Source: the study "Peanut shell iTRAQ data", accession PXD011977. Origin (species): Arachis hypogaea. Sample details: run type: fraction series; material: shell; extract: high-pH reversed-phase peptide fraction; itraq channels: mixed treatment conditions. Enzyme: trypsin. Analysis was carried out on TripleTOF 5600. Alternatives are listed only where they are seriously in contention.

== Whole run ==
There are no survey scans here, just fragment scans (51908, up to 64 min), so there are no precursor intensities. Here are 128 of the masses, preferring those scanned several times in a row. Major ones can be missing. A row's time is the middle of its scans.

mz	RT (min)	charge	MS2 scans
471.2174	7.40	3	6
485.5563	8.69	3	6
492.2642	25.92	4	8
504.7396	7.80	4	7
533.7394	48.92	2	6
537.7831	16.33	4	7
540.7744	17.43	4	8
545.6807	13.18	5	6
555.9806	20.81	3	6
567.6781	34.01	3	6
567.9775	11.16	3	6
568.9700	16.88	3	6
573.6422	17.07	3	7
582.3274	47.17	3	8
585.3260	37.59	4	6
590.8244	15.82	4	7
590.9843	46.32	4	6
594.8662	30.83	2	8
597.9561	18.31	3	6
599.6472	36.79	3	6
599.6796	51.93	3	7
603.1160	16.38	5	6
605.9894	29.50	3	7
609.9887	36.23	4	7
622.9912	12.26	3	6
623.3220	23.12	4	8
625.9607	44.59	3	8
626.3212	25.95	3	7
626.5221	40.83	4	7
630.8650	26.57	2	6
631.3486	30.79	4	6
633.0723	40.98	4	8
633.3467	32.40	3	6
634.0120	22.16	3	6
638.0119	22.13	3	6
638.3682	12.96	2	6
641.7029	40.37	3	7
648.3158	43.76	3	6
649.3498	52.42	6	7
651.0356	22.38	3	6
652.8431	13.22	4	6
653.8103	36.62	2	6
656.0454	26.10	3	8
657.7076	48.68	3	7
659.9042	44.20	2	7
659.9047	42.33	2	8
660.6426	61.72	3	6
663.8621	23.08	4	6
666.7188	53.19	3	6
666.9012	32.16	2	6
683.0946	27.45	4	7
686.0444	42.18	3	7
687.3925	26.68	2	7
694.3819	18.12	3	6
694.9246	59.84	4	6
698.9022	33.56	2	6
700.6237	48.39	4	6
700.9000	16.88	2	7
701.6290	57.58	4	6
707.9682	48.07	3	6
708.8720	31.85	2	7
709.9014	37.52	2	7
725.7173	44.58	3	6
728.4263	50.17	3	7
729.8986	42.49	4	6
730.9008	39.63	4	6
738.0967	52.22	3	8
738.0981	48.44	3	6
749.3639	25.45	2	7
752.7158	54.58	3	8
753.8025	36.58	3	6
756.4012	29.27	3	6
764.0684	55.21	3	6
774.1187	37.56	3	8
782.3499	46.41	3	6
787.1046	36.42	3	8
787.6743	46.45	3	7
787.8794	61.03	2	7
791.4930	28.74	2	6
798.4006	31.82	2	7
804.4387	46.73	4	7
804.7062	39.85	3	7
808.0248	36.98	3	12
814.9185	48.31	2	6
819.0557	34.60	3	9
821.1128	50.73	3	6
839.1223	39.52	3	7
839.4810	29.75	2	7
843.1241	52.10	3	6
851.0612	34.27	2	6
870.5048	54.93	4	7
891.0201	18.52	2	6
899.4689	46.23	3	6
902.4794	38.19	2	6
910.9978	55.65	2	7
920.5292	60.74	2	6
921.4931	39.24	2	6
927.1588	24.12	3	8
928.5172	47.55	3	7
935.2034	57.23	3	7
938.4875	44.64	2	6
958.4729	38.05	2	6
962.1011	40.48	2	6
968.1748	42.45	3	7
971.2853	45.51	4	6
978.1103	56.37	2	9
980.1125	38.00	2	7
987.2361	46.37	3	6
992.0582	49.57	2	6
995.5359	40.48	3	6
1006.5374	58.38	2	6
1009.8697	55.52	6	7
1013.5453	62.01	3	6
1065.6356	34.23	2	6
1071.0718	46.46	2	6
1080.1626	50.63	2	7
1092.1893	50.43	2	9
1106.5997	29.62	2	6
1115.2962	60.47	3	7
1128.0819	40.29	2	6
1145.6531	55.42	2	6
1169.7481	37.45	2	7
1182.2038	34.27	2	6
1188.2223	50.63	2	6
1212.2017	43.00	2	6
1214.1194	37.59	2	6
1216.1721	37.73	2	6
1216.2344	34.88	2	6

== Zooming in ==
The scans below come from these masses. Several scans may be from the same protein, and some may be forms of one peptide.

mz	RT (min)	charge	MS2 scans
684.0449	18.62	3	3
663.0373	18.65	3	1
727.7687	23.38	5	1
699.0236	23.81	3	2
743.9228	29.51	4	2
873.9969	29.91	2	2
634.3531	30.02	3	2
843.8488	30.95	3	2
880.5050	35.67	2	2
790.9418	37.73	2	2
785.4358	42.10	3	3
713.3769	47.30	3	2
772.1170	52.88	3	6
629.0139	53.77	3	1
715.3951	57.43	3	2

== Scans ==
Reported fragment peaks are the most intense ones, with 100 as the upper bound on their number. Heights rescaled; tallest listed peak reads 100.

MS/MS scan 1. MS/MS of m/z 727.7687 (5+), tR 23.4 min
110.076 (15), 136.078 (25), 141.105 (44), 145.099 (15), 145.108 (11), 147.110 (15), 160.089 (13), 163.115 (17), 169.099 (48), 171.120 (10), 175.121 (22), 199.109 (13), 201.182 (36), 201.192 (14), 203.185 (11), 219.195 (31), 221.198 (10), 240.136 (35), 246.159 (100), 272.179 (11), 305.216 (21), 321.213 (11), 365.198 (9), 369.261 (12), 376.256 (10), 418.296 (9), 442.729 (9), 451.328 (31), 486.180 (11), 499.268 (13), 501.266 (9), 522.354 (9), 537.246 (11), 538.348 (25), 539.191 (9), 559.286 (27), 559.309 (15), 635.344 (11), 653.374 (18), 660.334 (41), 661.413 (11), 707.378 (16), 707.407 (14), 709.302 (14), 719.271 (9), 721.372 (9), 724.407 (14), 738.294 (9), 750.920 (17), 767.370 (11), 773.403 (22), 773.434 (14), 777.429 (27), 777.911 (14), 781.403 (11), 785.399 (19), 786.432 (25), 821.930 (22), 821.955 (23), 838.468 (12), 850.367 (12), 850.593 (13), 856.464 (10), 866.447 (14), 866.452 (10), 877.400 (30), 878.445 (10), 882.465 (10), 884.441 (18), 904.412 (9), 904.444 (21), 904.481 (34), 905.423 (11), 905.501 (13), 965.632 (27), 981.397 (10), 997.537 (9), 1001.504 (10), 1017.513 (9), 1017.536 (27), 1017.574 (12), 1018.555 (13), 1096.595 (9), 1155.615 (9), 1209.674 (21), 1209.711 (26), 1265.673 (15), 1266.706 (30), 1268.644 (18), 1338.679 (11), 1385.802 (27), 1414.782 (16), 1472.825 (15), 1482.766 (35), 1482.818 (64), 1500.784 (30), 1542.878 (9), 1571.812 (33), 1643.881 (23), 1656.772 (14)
What each peak is: 175.12 (y1); 240.14 (int(AAP)); 246.16 (y2); 305.22 (tag ion); 365.20 (int(NHL)); 369.26 (b1++); 559.29 (y5); 660.33 (y6); 707.41 (b7++); 750.92 (b8++); 773.40 (y7); 777.43 (b9-H2O++); 777.91 (b9-NH3++); 786.43 (b9++); 821.96 (b10++); 850.59 (b2); 877.40 (y16++); 904.41 (y17-NH3++); 904.44 (y8); 965.63 (b3); 1017.54 (y9); 1209.71 (b5); 1266.71 (b6); 1268.64 (y11); 1482.82 (b8-H2O); 1656.77 (y15)
Putative peptide: [iTRAQ8plex]-K[iTRAQ8plex]LDEN[Deamidated]GFSAAPAAPTDGDNHLMLTPTDAR - 0.95

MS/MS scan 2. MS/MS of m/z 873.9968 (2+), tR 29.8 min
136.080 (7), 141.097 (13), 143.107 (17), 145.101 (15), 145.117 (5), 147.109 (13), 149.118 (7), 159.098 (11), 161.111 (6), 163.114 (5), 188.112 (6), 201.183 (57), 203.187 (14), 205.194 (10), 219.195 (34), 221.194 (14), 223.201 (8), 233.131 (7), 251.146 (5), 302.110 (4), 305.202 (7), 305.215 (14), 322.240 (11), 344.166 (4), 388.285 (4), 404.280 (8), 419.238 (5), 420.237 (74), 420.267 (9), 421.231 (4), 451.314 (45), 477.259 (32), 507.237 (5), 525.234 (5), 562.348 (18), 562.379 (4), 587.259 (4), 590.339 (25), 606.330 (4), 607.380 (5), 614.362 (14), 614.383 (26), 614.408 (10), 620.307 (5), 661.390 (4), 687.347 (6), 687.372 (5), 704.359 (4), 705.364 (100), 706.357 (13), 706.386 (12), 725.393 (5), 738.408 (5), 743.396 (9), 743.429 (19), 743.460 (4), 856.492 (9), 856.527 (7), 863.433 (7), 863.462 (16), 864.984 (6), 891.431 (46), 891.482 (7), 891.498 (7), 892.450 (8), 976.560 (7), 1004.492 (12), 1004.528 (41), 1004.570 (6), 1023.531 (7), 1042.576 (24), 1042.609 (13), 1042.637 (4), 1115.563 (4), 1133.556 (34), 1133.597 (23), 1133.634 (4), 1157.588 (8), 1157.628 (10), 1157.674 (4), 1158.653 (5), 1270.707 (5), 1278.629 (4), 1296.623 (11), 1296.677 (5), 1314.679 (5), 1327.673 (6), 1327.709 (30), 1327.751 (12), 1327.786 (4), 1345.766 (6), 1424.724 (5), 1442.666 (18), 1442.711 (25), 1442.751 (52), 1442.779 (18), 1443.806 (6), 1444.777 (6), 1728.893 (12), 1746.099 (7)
What each peak is: 420.24 (b1); 451.31 (y1); 477.26 (b2); 562.35 (a3); 590.34 (b3); 614.38 (y2); 687.37 (b4-H2O); 705.36 (b4); 743.43 (y3); 856.49 (y4); 864.98 (precursor-H2O++); 891.43 (b5); 1004.53 (b6); 1042.58 (y5); 1115.56 (b7-H2O); 1133.60 (b7); 1157.63 (y6); 1270.71 (y7); 1278.63 (b8-H2O); 1296.62 (b8); 1327.71 (y8)
Putative peptide: [iTRAQ8plex]-DGIDWIEYK[iTRAQ8plex] - 0.99

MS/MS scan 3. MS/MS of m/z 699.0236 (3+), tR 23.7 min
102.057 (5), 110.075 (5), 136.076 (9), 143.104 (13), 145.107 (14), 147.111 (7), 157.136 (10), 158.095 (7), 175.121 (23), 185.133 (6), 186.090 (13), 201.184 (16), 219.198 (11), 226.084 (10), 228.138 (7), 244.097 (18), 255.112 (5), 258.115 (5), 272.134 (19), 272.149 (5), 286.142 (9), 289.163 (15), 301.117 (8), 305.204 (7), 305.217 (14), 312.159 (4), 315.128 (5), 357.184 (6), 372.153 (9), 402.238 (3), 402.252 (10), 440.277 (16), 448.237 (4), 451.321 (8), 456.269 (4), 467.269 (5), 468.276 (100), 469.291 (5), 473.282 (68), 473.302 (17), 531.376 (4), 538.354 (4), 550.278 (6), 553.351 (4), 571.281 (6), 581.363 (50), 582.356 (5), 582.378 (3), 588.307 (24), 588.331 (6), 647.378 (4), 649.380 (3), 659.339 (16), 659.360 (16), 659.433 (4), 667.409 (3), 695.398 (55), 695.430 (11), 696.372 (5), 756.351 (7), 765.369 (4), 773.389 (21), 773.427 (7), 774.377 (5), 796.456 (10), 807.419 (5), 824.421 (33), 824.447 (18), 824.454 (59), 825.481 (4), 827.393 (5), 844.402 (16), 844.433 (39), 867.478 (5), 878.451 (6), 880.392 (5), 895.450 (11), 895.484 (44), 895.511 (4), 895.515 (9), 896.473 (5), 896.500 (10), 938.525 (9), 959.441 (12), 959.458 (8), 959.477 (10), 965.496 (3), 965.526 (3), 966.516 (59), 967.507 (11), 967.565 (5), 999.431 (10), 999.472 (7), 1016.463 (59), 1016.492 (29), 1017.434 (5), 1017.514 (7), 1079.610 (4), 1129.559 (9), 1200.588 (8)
What each peak is: 136.08 (immonium Y); 158.10 (y1-NH3); 175.12 (y1); 272.13 (y2-NH3); 286.14 (y5-NH3++); 289.16 (y2); 315.13 (int(NEA)); 372.15 (int(DANA)); 402.25 (y3); 440.28 (a1); 468.28 (b1); 473.28 (y4); 571.28 (y5-NH3); 581.36 (b2); 588.31 (y5); 659.34 (y6); 667.41 (a3); 695.40 (b3); 756.35 (y7-NH3); 773.39 (y7); 796.46 (a4); 807.42 (b4-NH3); 824.45 (b4); 827.39 (y8-NH3); 844.43 (y8); 878.45 (b5-NH3); 895.48 (b5); 938.53 (a6); 959.46 (y9); 966.52 (b6); 999.43 (y10-NH3); 1016.46 (y10); 1079.61 (b7); 1129.56 (y11); 1200.59 (y12)
Putative peptide: [iTRAQ8plex]-YLNEAALGDANADAINR - 0.99

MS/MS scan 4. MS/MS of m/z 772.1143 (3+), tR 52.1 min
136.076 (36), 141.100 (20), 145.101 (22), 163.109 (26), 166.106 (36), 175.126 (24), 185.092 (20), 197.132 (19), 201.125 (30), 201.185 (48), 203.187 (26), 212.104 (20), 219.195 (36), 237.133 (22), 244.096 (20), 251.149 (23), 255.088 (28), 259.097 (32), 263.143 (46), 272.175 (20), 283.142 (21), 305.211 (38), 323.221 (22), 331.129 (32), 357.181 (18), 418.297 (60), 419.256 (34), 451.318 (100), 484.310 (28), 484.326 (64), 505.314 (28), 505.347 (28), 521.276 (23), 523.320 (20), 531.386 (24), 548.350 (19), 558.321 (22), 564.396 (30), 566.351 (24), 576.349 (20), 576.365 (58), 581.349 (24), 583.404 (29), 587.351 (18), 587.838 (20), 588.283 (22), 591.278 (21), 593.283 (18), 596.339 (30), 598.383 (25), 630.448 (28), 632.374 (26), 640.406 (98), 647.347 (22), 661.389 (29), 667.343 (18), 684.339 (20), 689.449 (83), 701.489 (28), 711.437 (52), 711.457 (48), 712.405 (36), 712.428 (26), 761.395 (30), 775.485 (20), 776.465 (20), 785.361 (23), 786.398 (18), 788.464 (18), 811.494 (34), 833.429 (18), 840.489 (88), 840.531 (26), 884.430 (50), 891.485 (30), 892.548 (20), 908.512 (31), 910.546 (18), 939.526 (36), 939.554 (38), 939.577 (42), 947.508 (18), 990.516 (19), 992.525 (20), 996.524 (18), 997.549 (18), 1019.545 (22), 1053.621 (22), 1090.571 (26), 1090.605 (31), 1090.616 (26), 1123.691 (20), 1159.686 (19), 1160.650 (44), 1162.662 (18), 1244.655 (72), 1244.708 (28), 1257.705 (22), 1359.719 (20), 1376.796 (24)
What each peak is: 305.21 (tag ion); 418.30 (b1); 451.32 (y1); 531.39 (b2); 581.35 (y2-NH3); 598.38 (y2); 630.45 (b3); 701.49 (b4); 712.43 (y3); 811.49 (y4); 1160.65 (b8); 1257.71 (b9)
Putative peptide: [iTRAQ8plex]-LLVATEDNPFVVNFK[iTRAQ8plex] - 0.90

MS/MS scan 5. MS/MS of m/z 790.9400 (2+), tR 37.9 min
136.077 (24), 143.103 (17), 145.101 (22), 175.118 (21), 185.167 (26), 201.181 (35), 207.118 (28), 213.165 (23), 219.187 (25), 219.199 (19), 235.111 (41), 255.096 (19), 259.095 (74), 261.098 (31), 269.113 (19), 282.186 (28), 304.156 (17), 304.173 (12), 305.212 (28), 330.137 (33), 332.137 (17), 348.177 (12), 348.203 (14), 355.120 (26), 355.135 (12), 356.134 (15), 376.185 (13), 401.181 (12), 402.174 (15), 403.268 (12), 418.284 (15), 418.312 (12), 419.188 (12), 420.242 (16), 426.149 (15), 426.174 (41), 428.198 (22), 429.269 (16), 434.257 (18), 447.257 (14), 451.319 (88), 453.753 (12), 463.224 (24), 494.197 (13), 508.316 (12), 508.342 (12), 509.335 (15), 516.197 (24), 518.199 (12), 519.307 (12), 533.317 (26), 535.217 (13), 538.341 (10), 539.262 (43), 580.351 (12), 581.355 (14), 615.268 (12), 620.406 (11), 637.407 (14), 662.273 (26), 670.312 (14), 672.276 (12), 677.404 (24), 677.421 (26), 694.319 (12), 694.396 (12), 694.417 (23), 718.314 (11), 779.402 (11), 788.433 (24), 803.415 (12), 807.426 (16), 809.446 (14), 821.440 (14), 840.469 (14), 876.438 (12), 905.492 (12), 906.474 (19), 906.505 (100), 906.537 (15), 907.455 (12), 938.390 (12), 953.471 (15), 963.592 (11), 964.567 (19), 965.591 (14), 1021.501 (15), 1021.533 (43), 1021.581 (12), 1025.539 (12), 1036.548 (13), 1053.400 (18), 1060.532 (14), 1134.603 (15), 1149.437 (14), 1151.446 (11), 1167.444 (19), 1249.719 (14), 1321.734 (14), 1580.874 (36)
What each peak is: 185.17 (a2); 282.19 (b3-H2O); 305.21 (tag ion); 447.26 (b4); 451.32 (y1); 453.75 (y5++); 637.41 (y2); 677.40 (y3-NH3); 694.42 (y3); 809.45 (y4); 906.51 (y5); 1021.53 (y6); 1134.60 (y7); 1580.87 (precursor)
Putative peptide: IVSFLDPDGWK[iTRAQ8plex] - 0.99

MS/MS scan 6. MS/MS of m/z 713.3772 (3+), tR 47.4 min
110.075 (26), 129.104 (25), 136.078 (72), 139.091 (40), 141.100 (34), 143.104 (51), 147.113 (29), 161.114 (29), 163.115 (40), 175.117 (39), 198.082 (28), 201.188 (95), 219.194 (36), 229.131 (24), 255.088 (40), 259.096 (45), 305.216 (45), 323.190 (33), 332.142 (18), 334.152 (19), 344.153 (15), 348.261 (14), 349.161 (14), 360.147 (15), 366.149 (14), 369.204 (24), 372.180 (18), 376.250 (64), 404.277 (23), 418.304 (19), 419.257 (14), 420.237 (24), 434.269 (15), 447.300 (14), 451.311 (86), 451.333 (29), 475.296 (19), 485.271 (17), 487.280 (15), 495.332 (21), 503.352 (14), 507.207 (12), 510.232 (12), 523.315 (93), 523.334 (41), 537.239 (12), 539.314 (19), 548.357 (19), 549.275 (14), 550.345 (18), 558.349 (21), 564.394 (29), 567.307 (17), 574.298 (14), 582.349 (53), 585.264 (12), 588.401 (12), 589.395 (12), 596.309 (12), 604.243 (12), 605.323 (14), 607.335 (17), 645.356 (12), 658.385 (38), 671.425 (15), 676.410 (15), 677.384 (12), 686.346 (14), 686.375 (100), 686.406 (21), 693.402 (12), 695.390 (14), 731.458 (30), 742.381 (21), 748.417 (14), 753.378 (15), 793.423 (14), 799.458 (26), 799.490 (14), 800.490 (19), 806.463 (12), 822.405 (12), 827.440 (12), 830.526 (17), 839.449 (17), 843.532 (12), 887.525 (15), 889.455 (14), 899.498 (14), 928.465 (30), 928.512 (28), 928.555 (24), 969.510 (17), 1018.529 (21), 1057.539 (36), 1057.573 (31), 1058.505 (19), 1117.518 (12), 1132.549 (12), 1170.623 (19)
What each peak is: 136.08 (immonium Y); 376.25 (b1); 420.24 (y4++); 451.31 (y1); 523.32 (b2); 582.35 (y2); 658.39 (a3); 686.38 (b3); 799.46 (b4); 839.45 (y4); 928.51 (b5); 1057.54 (b6); 1170.62 (b7)
Putative peptide: [iTRAQ8plex]-AFYIEELEEQMK[iTRAQ8plex] - 0.99

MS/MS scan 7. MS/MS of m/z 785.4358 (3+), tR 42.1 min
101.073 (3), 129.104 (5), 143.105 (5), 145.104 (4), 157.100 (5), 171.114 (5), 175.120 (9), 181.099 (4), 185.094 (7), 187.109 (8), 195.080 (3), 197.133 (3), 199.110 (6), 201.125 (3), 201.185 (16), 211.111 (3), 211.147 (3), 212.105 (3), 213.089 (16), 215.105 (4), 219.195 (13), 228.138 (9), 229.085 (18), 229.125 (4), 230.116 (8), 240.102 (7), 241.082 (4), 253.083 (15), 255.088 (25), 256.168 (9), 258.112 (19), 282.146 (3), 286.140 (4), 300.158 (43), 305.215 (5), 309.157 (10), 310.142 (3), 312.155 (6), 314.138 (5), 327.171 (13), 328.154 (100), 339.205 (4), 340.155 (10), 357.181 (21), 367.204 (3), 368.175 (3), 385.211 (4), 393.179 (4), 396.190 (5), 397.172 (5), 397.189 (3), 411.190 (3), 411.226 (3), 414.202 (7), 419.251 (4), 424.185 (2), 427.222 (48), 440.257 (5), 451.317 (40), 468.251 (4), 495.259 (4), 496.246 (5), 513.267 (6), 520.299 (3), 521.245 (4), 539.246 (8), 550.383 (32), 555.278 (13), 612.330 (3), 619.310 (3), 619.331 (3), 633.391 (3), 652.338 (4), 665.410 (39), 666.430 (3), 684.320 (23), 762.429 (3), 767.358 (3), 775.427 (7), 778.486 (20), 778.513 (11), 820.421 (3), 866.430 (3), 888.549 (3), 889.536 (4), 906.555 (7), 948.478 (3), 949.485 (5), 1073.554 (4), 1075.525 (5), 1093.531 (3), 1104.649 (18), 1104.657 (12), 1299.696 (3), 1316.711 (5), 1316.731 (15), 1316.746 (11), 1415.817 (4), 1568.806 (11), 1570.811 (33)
What each peak is: 212.11 (int(TQ-H2O)); 213.09 (int(PD)); 229.09 (b2); 230.12 (int(TQ)); 256.17 (int(VGV)); 286.14 (int(EVG)); 300.16 (a3); 305.22 (tag ion); 310.14 (b3-H2O); 312.16 (int(VPD)); 328.15 (b3); 385.21 (int(EVGV)); 411.19 (int(PDPT)); 411.23 (int(VVPD)); 427.22 (b4); 451.32 (y1); 539.25 (int(PDPTQ)); 550.38 (y2); 555.28 (b5); 665.41 (y3); 684.32 (b6); 778.49 (y4); 888.55 (y5-H2O); 889.54 (y5-NH3); 906.56 (y5); 1104.66 (y7); 1299.70 (y9-NH3); 1316.73 (y9); 1415.82 (y10)
Putative peptide: [Acetyl]-ADVVQEVGVVPDPTQIDVK[iTRAQ8plex] - 0.99

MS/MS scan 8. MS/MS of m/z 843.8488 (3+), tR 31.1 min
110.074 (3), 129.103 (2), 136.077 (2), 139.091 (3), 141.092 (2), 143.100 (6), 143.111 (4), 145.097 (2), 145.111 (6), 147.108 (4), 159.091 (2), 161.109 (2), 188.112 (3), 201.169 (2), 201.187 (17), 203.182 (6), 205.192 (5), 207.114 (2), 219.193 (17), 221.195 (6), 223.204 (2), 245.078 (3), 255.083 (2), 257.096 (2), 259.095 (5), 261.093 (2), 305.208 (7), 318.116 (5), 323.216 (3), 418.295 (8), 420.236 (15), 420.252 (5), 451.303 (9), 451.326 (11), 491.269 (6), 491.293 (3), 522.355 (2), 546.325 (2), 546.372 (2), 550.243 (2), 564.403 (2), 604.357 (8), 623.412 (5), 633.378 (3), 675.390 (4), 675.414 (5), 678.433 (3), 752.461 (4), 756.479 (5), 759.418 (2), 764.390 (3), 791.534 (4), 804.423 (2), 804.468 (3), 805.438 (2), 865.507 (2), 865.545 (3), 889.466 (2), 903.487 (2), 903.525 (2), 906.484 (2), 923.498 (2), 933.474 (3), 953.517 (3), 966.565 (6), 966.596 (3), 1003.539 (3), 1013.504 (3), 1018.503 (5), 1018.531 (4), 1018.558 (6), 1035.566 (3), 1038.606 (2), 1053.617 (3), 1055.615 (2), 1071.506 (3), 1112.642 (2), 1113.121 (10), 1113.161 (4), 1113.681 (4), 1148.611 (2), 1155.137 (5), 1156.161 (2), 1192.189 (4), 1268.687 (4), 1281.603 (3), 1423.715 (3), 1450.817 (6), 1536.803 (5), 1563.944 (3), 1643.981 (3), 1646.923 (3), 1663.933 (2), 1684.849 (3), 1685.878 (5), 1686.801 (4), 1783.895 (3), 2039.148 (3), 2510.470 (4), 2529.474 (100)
What each peak is: 305.21 (tag ion); 420.24 (b1); 451.33 (y1); 491.27 (b2); 522.36 (y2); 604.36 (b3); 623.41 (y3); 675.39 (b4); 756.48 (y8++); 804.42 (b5); 865.55 (y5); 903.53 (b6); 966.57 (y6); 1018.53 (b7); 1055.62 (y14++); 1450.82 (b8); 1563.94 (b9); 1646.92 (b10-H2O); 2529.47 (precursor)
Putative peptide: [iTRAQ8plex]-DALAEVDK[iTRAQ8plex]ITLETAK[iTRAQ8plex] - 0.99

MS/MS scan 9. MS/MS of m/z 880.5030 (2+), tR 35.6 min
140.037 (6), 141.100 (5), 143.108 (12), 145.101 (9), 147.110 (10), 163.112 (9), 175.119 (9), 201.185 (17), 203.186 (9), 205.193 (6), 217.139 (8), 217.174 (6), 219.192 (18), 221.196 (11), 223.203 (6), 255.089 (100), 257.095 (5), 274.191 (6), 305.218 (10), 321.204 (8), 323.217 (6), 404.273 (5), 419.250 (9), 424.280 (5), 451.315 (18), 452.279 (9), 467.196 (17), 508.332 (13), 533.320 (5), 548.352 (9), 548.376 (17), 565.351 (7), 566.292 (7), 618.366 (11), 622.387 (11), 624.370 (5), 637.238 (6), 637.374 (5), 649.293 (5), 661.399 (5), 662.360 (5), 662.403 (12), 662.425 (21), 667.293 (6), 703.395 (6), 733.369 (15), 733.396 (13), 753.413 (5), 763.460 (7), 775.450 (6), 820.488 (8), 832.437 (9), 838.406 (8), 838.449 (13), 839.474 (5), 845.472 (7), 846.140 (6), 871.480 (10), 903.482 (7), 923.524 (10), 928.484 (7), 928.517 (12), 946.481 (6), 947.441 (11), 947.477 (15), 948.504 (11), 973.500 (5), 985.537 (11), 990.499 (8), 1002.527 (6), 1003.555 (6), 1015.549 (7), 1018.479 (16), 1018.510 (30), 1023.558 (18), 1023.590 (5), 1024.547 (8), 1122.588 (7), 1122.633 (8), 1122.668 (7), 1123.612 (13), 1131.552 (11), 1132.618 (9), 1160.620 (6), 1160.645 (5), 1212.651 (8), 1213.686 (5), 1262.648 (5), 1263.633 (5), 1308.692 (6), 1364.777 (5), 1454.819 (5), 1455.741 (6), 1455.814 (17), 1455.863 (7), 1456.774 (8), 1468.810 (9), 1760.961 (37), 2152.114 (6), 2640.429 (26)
What each peak is: 424.28 (a1); 451.32 (y1); 452.28 (b1); 548.38 (y2); 622.39 (b3); 662.43 (y3); 838.45 (b5); 985.54 (b6); 1212.65 (b8)
Putative peptide: [iTRAQ8plex]-FGLTDFINPK[iTRAQ8plex] - 0.90

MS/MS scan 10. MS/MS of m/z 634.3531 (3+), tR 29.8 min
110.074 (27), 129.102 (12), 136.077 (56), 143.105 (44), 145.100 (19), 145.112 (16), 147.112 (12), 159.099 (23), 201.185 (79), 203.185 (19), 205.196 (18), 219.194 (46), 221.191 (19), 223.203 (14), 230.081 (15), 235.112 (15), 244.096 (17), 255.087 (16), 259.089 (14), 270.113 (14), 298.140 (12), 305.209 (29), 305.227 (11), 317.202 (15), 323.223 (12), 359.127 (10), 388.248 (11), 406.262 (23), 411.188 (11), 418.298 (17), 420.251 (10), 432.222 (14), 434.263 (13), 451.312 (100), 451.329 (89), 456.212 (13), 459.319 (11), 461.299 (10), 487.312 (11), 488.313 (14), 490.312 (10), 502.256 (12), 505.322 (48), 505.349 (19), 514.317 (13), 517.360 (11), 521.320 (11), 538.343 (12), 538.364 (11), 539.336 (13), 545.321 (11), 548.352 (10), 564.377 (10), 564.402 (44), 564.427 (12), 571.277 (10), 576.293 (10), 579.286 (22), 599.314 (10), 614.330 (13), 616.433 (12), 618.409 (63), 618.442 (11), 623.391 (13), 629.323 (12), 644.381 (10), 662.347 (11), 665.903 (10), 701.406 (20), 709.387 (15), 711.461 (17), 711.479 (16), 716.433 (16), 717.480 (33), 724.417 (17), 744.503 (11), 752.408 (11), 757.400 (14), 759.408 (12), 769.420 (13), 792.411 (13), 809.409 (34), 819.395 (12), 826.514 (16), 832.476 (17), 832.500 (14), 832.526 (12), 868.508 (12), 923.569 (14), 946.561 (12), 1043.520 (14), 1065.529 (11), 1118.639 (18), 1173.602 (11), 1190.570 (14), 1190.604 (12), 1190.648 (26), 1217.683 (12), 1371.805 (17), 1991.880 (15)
What each peak is: 406.26 (b1); 451.31 (y1); 487.31 (b2-H2O); 505.32 (b2); 564.40 (y2); 618.41 (b3); 711.48 (y3); 717.48 (b4); 826.51 (y4); 832.50 (b5); 946.56 (b6); 1173.60 (b8-NH3); 1190.60 (b8)
Putative peptide: [iTRAQ8plex]-TVLVDNEDFLK[iTRAQ8plex] - 0.99

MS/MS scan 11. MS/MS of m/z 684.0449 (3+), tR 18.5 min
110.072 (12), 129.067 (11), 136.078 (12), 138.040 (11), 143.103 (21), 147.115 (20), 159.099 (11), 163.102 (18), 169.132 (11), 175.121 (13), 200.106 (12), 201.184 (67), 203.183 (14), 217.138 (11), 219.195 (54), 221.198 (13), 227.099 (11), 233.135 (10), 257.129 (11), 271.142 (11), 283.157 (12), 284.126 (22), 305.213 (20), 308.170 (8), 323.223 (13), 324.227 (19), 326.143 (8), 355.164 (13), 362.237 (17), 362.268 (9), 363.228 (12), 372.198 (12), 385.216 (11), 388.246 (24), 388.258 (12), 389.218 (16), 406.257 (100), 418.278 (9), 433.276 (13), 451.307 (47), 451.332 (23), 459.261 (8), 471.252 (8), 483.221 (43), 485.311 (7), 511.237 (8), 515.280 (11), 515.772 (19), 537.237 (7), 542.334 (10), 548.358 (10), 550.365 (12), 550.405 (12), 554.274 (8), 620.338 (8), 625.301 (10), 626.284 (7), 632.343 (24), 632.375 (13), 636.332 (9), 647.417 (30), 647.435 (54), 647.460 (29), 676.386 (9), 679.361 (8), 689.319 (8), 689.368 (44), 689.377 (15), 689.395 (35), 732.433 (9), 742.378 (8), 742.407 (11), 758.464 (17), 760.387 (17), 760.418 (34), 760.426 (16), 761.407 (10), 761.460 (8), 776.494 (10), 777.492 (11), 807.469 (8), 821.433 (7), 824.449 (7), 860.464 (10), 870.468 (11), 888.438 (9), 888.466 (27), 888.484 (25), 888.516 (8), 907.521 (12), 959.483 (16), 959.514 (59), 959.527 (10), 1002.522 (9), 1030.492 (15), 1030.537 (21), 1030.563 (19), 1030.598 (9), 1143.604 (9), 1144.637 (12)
What each peak is: 271.14 (int(AQA)); 284.13 (int(PEG)); 305.21 (tag ion); 324.23 (y3++); 406.26 (b1); 483.22 (int(PEGAQ)); 485.31 (b2-H2O); 632.34 (b3); 647.44 (y3); 689.38 (b4); 742.41 (b5-H2O); 758.46 (y4-H2O); 760.42 (b5); 776.49 (y4); 870.47 (b6-H2O); 888.47 (b6); 907.52 (y5); 959.51 (b7); 1030.54 (b8)
Putative peptide: [iTRAQ8plex]-TPEGAQAALMEPVK[iTRAQ8plex] - 0.99

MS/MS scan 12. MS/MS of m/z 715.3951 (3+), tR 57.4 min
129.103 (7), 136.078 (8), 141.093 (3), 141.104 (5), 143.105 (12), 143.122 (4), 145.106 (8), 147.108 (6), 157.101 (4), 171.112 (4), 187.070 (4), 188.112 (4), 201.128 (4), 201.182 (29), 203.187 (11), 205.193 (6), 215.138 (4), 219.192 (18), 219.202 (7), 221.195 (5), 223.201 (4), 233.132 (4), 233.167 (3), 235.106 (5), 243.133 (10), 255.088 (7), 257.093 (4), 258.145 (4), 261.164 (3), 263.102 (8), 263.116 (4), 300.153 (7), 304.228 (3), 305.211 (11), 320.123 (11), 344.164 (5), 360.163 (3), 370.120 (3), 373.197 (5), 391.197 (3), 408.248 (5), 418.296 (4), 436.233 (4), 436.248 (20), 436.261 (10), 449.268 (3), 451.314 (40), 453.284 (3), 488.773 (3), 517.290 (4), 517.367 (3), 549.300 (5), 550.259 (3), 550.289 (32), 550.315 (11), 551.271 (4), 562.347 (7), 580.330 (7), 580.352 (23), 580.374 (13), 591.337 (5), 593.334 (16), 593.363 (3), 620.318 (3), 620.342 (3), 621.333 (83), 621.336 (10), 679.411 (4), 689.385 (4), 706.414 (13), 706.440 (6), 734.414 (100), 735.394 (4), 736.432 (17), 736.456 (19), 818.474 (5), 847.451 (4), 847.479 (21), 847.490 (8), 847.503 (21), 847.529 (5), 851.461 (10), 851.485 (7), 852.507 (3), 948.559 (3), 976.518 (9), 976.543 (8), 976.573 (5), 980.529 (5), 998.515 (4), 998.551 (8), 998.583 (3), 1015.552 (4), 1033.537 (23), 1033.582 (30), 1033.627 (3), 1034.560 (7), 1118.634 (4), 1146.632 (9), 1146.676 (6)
What each peak is: 171.11 (int(GL)); 187.07 (int(EG)); 215.14 (int(LE-CO)); 235.11 (int(FD-CO)); 243.13 (int(LE)); 263.10 (int(FD)); 300.15 (int(LEG)); 305.21 (tag ion); 320.12 (int(FDG)); 436.25 (b1); 451.31 (y1); 550.29 (b2); 562.35 (y2-H2O); 580.35 (y2); 593.33 (a3); 621.33 (b3); 734.41 (b4); 736.46 (y4); 847.50 (b5); 851.49 (y5); 976.54 (b6); 980.53 (y6-H2O); 998.55 (y6); 1015.55 (b7-H2O); 1033.58 (b7); 1146.63 (b8)
Putative peptide: [iTRAQ8plex]-MNALLEGLFDGVEK[iTRAQ8plex] - 0.99

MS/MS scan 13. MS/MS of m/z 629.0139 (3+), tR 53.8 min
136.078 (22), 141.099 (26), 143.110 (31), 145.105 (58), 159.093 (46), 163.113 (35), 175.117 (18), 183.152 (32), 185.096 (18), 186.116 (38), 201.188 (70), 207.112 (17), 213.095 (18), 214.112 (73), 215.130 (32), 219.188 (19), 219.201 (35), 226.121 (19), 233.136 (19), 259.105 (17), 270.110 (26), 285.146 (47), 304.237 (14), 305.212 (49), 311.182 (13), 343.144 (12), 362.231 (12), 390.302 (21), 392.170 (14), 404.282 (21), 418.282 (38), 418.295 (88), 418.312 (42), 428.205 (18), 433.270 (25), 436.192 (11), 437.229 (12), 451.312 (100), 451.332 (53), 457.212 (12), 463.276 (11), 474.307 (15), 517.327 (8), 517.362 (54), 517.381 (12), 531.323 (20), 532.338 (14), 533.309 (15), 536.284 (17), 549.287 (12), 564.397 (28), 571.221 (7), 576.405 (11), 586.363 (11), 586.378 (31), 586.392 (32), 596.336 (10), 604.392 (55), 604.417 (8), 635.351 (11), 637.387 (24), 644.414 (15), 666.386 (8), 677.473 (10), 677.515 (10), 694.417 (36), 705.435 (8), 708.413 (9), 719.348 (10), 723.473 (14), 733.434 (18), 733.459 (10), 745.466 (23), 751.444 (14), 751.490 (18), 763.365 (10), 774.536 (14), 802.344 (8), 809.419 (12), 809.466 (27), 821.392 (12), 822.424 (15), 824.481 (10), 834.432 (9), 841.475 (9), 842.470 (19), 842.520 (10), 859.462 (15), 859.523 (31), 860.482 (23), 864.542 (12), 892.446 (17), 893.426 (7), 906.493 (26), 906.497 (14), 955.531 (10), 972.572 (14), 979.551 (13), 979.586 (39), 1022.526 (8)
Against scan 5, this peptide measures about 304.15 Da heavier. Shared peaks include that scan's y1, y3 and y5.
What each peak is: 159.09 (immonium W); 305.21 (tag ion); 390.30 (a1); 418.30 (b1); 451.31 (y1); 517.36 (b2); 576.41 (a3); 586.39 (b3-H2O); 604.39 (b3); 637.39 (y2); 694.42 (y3); 733.46 (b4-H2O); 864.54 (b5); 906.50 (y5); 979.59 (b6)
Putative peptide: [iTRAQ8plex]-IVSFLDPDGWK[iTRAQ8plex] - 0.99

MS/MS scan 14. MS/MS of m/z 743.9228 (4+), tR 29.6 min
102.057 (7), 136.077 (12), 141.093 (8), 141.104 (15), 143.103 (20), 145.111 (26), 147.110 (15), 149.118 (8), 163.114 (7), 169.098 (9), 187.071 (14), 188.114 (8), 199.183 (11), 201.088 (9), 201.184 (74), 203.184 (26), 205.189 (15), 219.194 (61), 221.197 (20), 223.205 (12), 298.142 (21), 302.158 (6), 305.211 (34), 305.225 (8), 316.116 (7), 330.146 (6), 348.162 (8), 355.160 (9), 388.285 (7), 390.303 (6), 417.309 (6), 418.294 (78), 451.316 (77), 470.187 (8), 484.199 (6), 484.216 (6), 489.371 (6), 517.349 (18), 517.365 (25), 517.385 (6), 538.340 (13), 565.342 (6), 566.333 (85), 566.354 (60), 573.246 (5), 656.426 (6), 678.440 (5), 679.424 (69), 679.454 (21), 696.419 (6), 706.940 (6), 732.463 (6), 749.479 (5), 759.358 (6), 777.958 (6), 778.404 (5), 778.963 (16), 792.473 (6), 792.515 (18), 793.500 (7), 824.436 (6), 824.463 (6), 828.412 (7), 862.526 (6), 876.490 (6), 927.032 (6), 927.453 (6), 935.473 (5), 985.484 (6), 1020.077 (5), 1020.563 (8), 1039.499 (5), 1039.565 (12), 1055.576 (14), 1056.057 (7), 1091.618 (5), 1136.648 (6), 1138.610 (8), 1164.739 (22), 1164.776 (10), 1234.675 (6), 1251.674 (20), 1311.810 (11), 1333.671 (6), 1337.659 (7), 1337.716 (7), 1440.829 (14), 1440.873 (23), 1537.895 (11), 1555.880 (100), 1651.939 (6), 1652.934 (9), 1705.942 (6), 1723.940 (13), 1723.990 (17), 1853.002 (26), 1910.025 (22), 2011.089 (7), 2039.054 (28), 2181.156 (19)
What each peak is: 169.10 (int(PA)); 187.07 (int(EG)); 201.09 (int(AE)); 305.21 (tag ion); 355.16 (int(PAEG)); 390.30 (a1); 418.29 (b1); 451.32 (y1); 484.20 (int(PAEGE)); 489.37 (a2); 517.37 (b2); 566.35 (y2); 656.43 (b6++); 679.42 (y3); 732.46 (b4); 792.52 (y4); 927.03 (b11++); 1055.58 (b14++); 1138.61 (b16-H2O++); 1164.74 (b5); 1311.81 (b6); 1440.87 (b7); 1537.90 (b8-H2O); 1555.88 (b8); 1652.93 (b9); 1705.94 (b10-H2O); 1723.99 (b10); 1853.00 (b11); 1910.03 (b12); 2011.09 (a13); 2039.05 (b13); 2181.16 (b15)
Putative peptide: [iTRAQ8plex]-LVSQK[iTRAQ8plex]FEDPAEGEAALIDK[iTRAQ8plex] - 0.99

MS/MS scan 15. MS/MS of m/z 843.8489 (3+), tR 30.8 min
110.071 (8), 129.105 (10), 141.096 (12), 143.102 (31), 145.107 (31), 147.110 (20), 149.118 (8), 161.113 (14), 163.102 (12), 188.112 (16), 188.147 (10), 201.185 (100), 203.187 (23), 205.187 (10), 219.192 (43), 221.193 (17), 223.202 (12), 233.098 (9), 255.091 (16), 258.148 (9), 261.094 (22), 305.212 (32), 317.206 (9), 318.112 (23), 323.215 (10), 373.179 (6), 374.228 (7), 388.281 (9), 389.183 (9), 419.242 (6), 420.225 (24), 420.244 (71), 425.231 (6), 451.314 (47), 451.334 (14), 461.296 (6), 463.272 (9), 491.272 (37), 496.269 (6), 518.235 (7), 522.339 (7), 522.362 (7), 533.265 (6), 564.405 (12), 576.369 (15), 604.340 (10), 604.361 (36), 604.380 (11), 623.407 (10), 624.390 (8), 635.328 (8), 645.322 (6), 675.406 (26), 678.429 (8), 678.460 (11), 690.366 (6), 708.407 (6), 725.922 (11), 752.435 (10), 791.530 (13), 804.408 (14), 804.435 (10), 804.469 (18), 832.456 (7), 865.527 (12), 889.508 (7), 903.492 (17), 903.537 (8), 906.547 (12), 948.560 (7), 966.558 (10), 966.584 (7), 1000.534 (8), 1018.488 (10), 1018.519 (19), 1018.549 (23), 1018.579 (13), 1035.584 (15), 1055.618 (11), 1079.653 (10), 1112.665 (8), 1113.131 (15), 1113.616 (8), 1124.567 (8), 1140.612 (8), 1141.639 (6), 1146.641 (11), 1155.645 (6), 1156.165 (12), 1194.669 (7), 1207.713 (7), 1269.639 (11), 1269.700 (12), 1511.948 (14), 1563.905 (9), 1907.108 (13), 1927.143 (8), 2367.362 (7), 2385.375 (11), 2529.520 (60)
The same precursor as scan 8 and at about the same time. Recurring here: that scan's b4, b5, b7, y2, y3, y5, y6 and y14++.
What each peak is: 305.21 (tag ion); 420.24 (b1); 451.31 (y1); 491.27 (b2); 522.36 (y2); 576.37 (a3); 604.36 (b3); 623.41 (y3); 675.41 (b4); 725.92 (b8++); 752.44 (y4); 804.44 (b5); 865.53 (y5); 903.49 (b6); 948.56 (y6-H2O); 966.58 (y6); 1000.53 (b7-H2O); 1018.55 (b7); 1055.62 (y14++); 1079.65 (y7); 1511.95 (y8); 1563.91 (b9); 1907.11 (b12)
Putative peptide: [iTRAQ8plex]-DALAEVDK[iTRAQ8plex]ITLETAK[iTRAQ8plex] - 0.99

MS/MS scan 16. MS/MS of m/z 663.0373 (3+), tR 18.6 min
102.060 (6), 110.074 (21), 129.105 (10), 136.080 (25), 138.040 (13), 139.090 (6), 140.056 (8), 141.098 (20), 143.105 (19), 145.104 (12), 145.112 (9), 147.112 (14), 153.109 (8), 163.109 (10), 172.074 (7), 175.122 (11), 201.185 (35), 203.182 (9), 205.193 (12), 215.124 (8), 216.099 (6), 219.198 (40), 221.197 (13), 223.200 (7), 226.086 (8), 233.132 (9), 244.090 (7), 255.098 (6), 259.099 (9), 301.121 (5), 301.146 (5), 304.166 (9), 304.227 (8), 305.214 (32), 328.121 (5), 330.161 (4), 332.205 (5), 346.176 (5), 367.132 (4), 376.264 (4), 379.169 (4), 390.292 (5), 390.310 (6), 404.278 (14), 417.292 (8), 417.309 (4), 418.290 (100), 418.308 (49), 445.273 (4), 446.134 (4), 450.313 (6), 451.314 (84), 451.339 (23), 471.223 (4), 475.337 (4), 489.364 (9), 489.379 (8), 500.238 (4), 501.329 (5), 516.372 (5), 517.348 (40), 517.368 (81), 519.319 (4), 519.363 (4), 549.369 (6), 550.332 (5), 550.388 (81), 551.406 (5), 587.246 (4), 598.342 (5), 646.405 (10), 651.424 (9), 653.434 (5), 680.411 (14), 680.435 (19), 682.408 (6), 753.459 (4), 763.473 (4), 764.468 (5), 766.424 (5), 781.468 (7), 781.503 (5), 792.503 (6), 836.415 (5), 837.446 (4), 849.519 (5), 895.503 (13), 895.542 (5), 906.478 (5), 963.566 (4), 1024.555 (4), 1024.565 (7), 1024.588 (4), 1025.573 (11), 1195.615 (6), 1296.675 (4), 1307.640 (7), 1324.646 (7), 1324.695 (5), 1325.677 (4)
What each peak is: 390.29 (a1); 418.29 (b1); 451.31 (y1); 489.36 (a2); 517.37 (b2); 550.39 (y2); 680.44 (b3); 763.47 (b4-H2O); 781.47 (b4); 792.50 (y4); 849.52 (y5); 895.50 (b5); 963.57 (y6); 1024.57 (b6); 1195.62 (b8); 1307.64 (b9-NH3); 1324.65 (b9)
Putative peptide: [iTRAQ8plex]-LVYTNENGEIVK[iTRAQ8plex] - 0.50 or [iTRAQ8plex]-LVYTNENGELVK[iTRAQ8plex] - 0.50

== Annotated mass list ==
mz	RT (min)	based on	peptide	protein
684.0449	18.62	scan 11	[iTRAQ8plex]-TPEGAQAALMEPVK[iTRAQ8plex]	RRM domain-containing protein (A0A445DYM4)
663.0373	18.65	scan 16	[iTRAQ8plex]-LVYTNENGEIVK[iTRAQ8plex] (I or L uncertain)	Ferredoxin--NADP reductase, chloroplastic (A0A445EUV7)
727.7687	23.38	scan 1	[iTRAQ8plex]-K[iTRAQ8plex]LDEN[Deamidated]GFSAAPAAPTDGDNHLMLTPTDAR	RRM domain-containing protein (A0A445DYM4)
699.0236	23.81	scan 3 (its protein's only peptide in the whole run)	[iTRAQ8plex]-YLNEAALGDANADAINR	Ribulose bisphosphate carboxylase/oxygenase activase, chloroplastic (A0A445DQJ5) (rests on one peptide)
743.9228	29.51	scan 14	[iTRAQ8plex]-LVSQK[iTRAQ8plex]FEDPAEGEAALIDK[iTRAQ8plex]	V-type proton ATPase catalytic subunit A (A0A445DLJ6)
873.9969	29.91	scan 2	[iTRAQ8plex]-DGIDWIEYK[iTRAQ8plex]	Ferredoxin--NADP reductase, chloroplastic (A0A445EUV7)
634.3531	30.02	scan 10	[iTRAQ8plex]-TVLVDNEDFLK[iTRAQ8plex]	Lactoylglutathione lyase (A0A445DJL0)
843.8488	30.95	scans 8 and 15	[iTRAQ8plex]-DALAEVDK[iTRAQ8plex]ITLETAK[iTRAQ8plex]	V-type proton ATPase catalytic subunit A (A0A445DLJ6)
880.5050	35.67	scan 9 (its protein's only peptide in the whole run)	[iTRAQ8plex]-FGLTDFINPK[iTRAQ8plex]	Enoyl reductase (ER) domain-containing protein (A0A445BNG3) (rests on one peptide)
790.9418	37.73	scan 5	IVSFLDPDGWK[iTRAQ8plex]	Lactoylglutathione lyase (A0A445DJL0)
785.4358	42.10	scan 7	[Acetyl]-ADVVQEVGVVPDPTQIDVK[iTRAQ8plex]	a variant or close relative of Small ribosomal subunit protein uS7 domain-containing protein (A0A445E5B5)
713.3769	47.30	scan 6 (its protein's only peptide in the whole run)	[iTRAQ8plex]-AFYIEELEEQMK[iTRAQ8plex]	GCF C-terminal domain-containing protein (A0A445CXS5) (rests on one peptide)
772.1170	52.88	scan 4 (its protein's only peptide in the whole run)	[iTRAQ8plex]-LLVATEDNPFVVNFK[iTRAQ8plex]	Uncharacterized protein (A0A445BNE7) (rests on one peptide)
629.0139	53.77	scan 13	[iTRAQ8plex]-IVSFLDPDGWK[iTRAQ8plex]	Lactoylglutathione lyase (A0A445DJL0)
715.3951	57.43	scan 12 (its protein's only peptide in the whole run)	[iTRAQ8plex]-MNALLEGLFDGVEK[iTRAQ8plex]	W2 domain-containing protein (A0A445ENW4) (rests on one peptide)

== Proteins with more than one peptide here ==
- Scans 1 and 11: 2 peptides of RRM domain-containing protein (Ahy_A03g014797, A0A445DYM4). These scans cover residues 10-38 and 220-233 of its 464 residues.
- Scans 2 and 16: 2 peptides of Ferredoxin--NADP reductase, chloroplastic (Ahy_A01g003976, A0A445EUV7). These scans cover residues 167-178 and 341-349 of its 363 residues.
- Scans 5, 10 and 13: 2 peptides of Lactoylglutathione lyase (Ahy_A04g021207, A0A445DJL0). These scans cover residues 263-284 of its 287 residues.
- Scans 8, 14 and 15: 2 peptides of V-type proton ATPase catalytic subunit A (Ahy_A04g021649, A0A445DLJ6). These scans cover residues 586-600 and 669-687 of its 707 residues.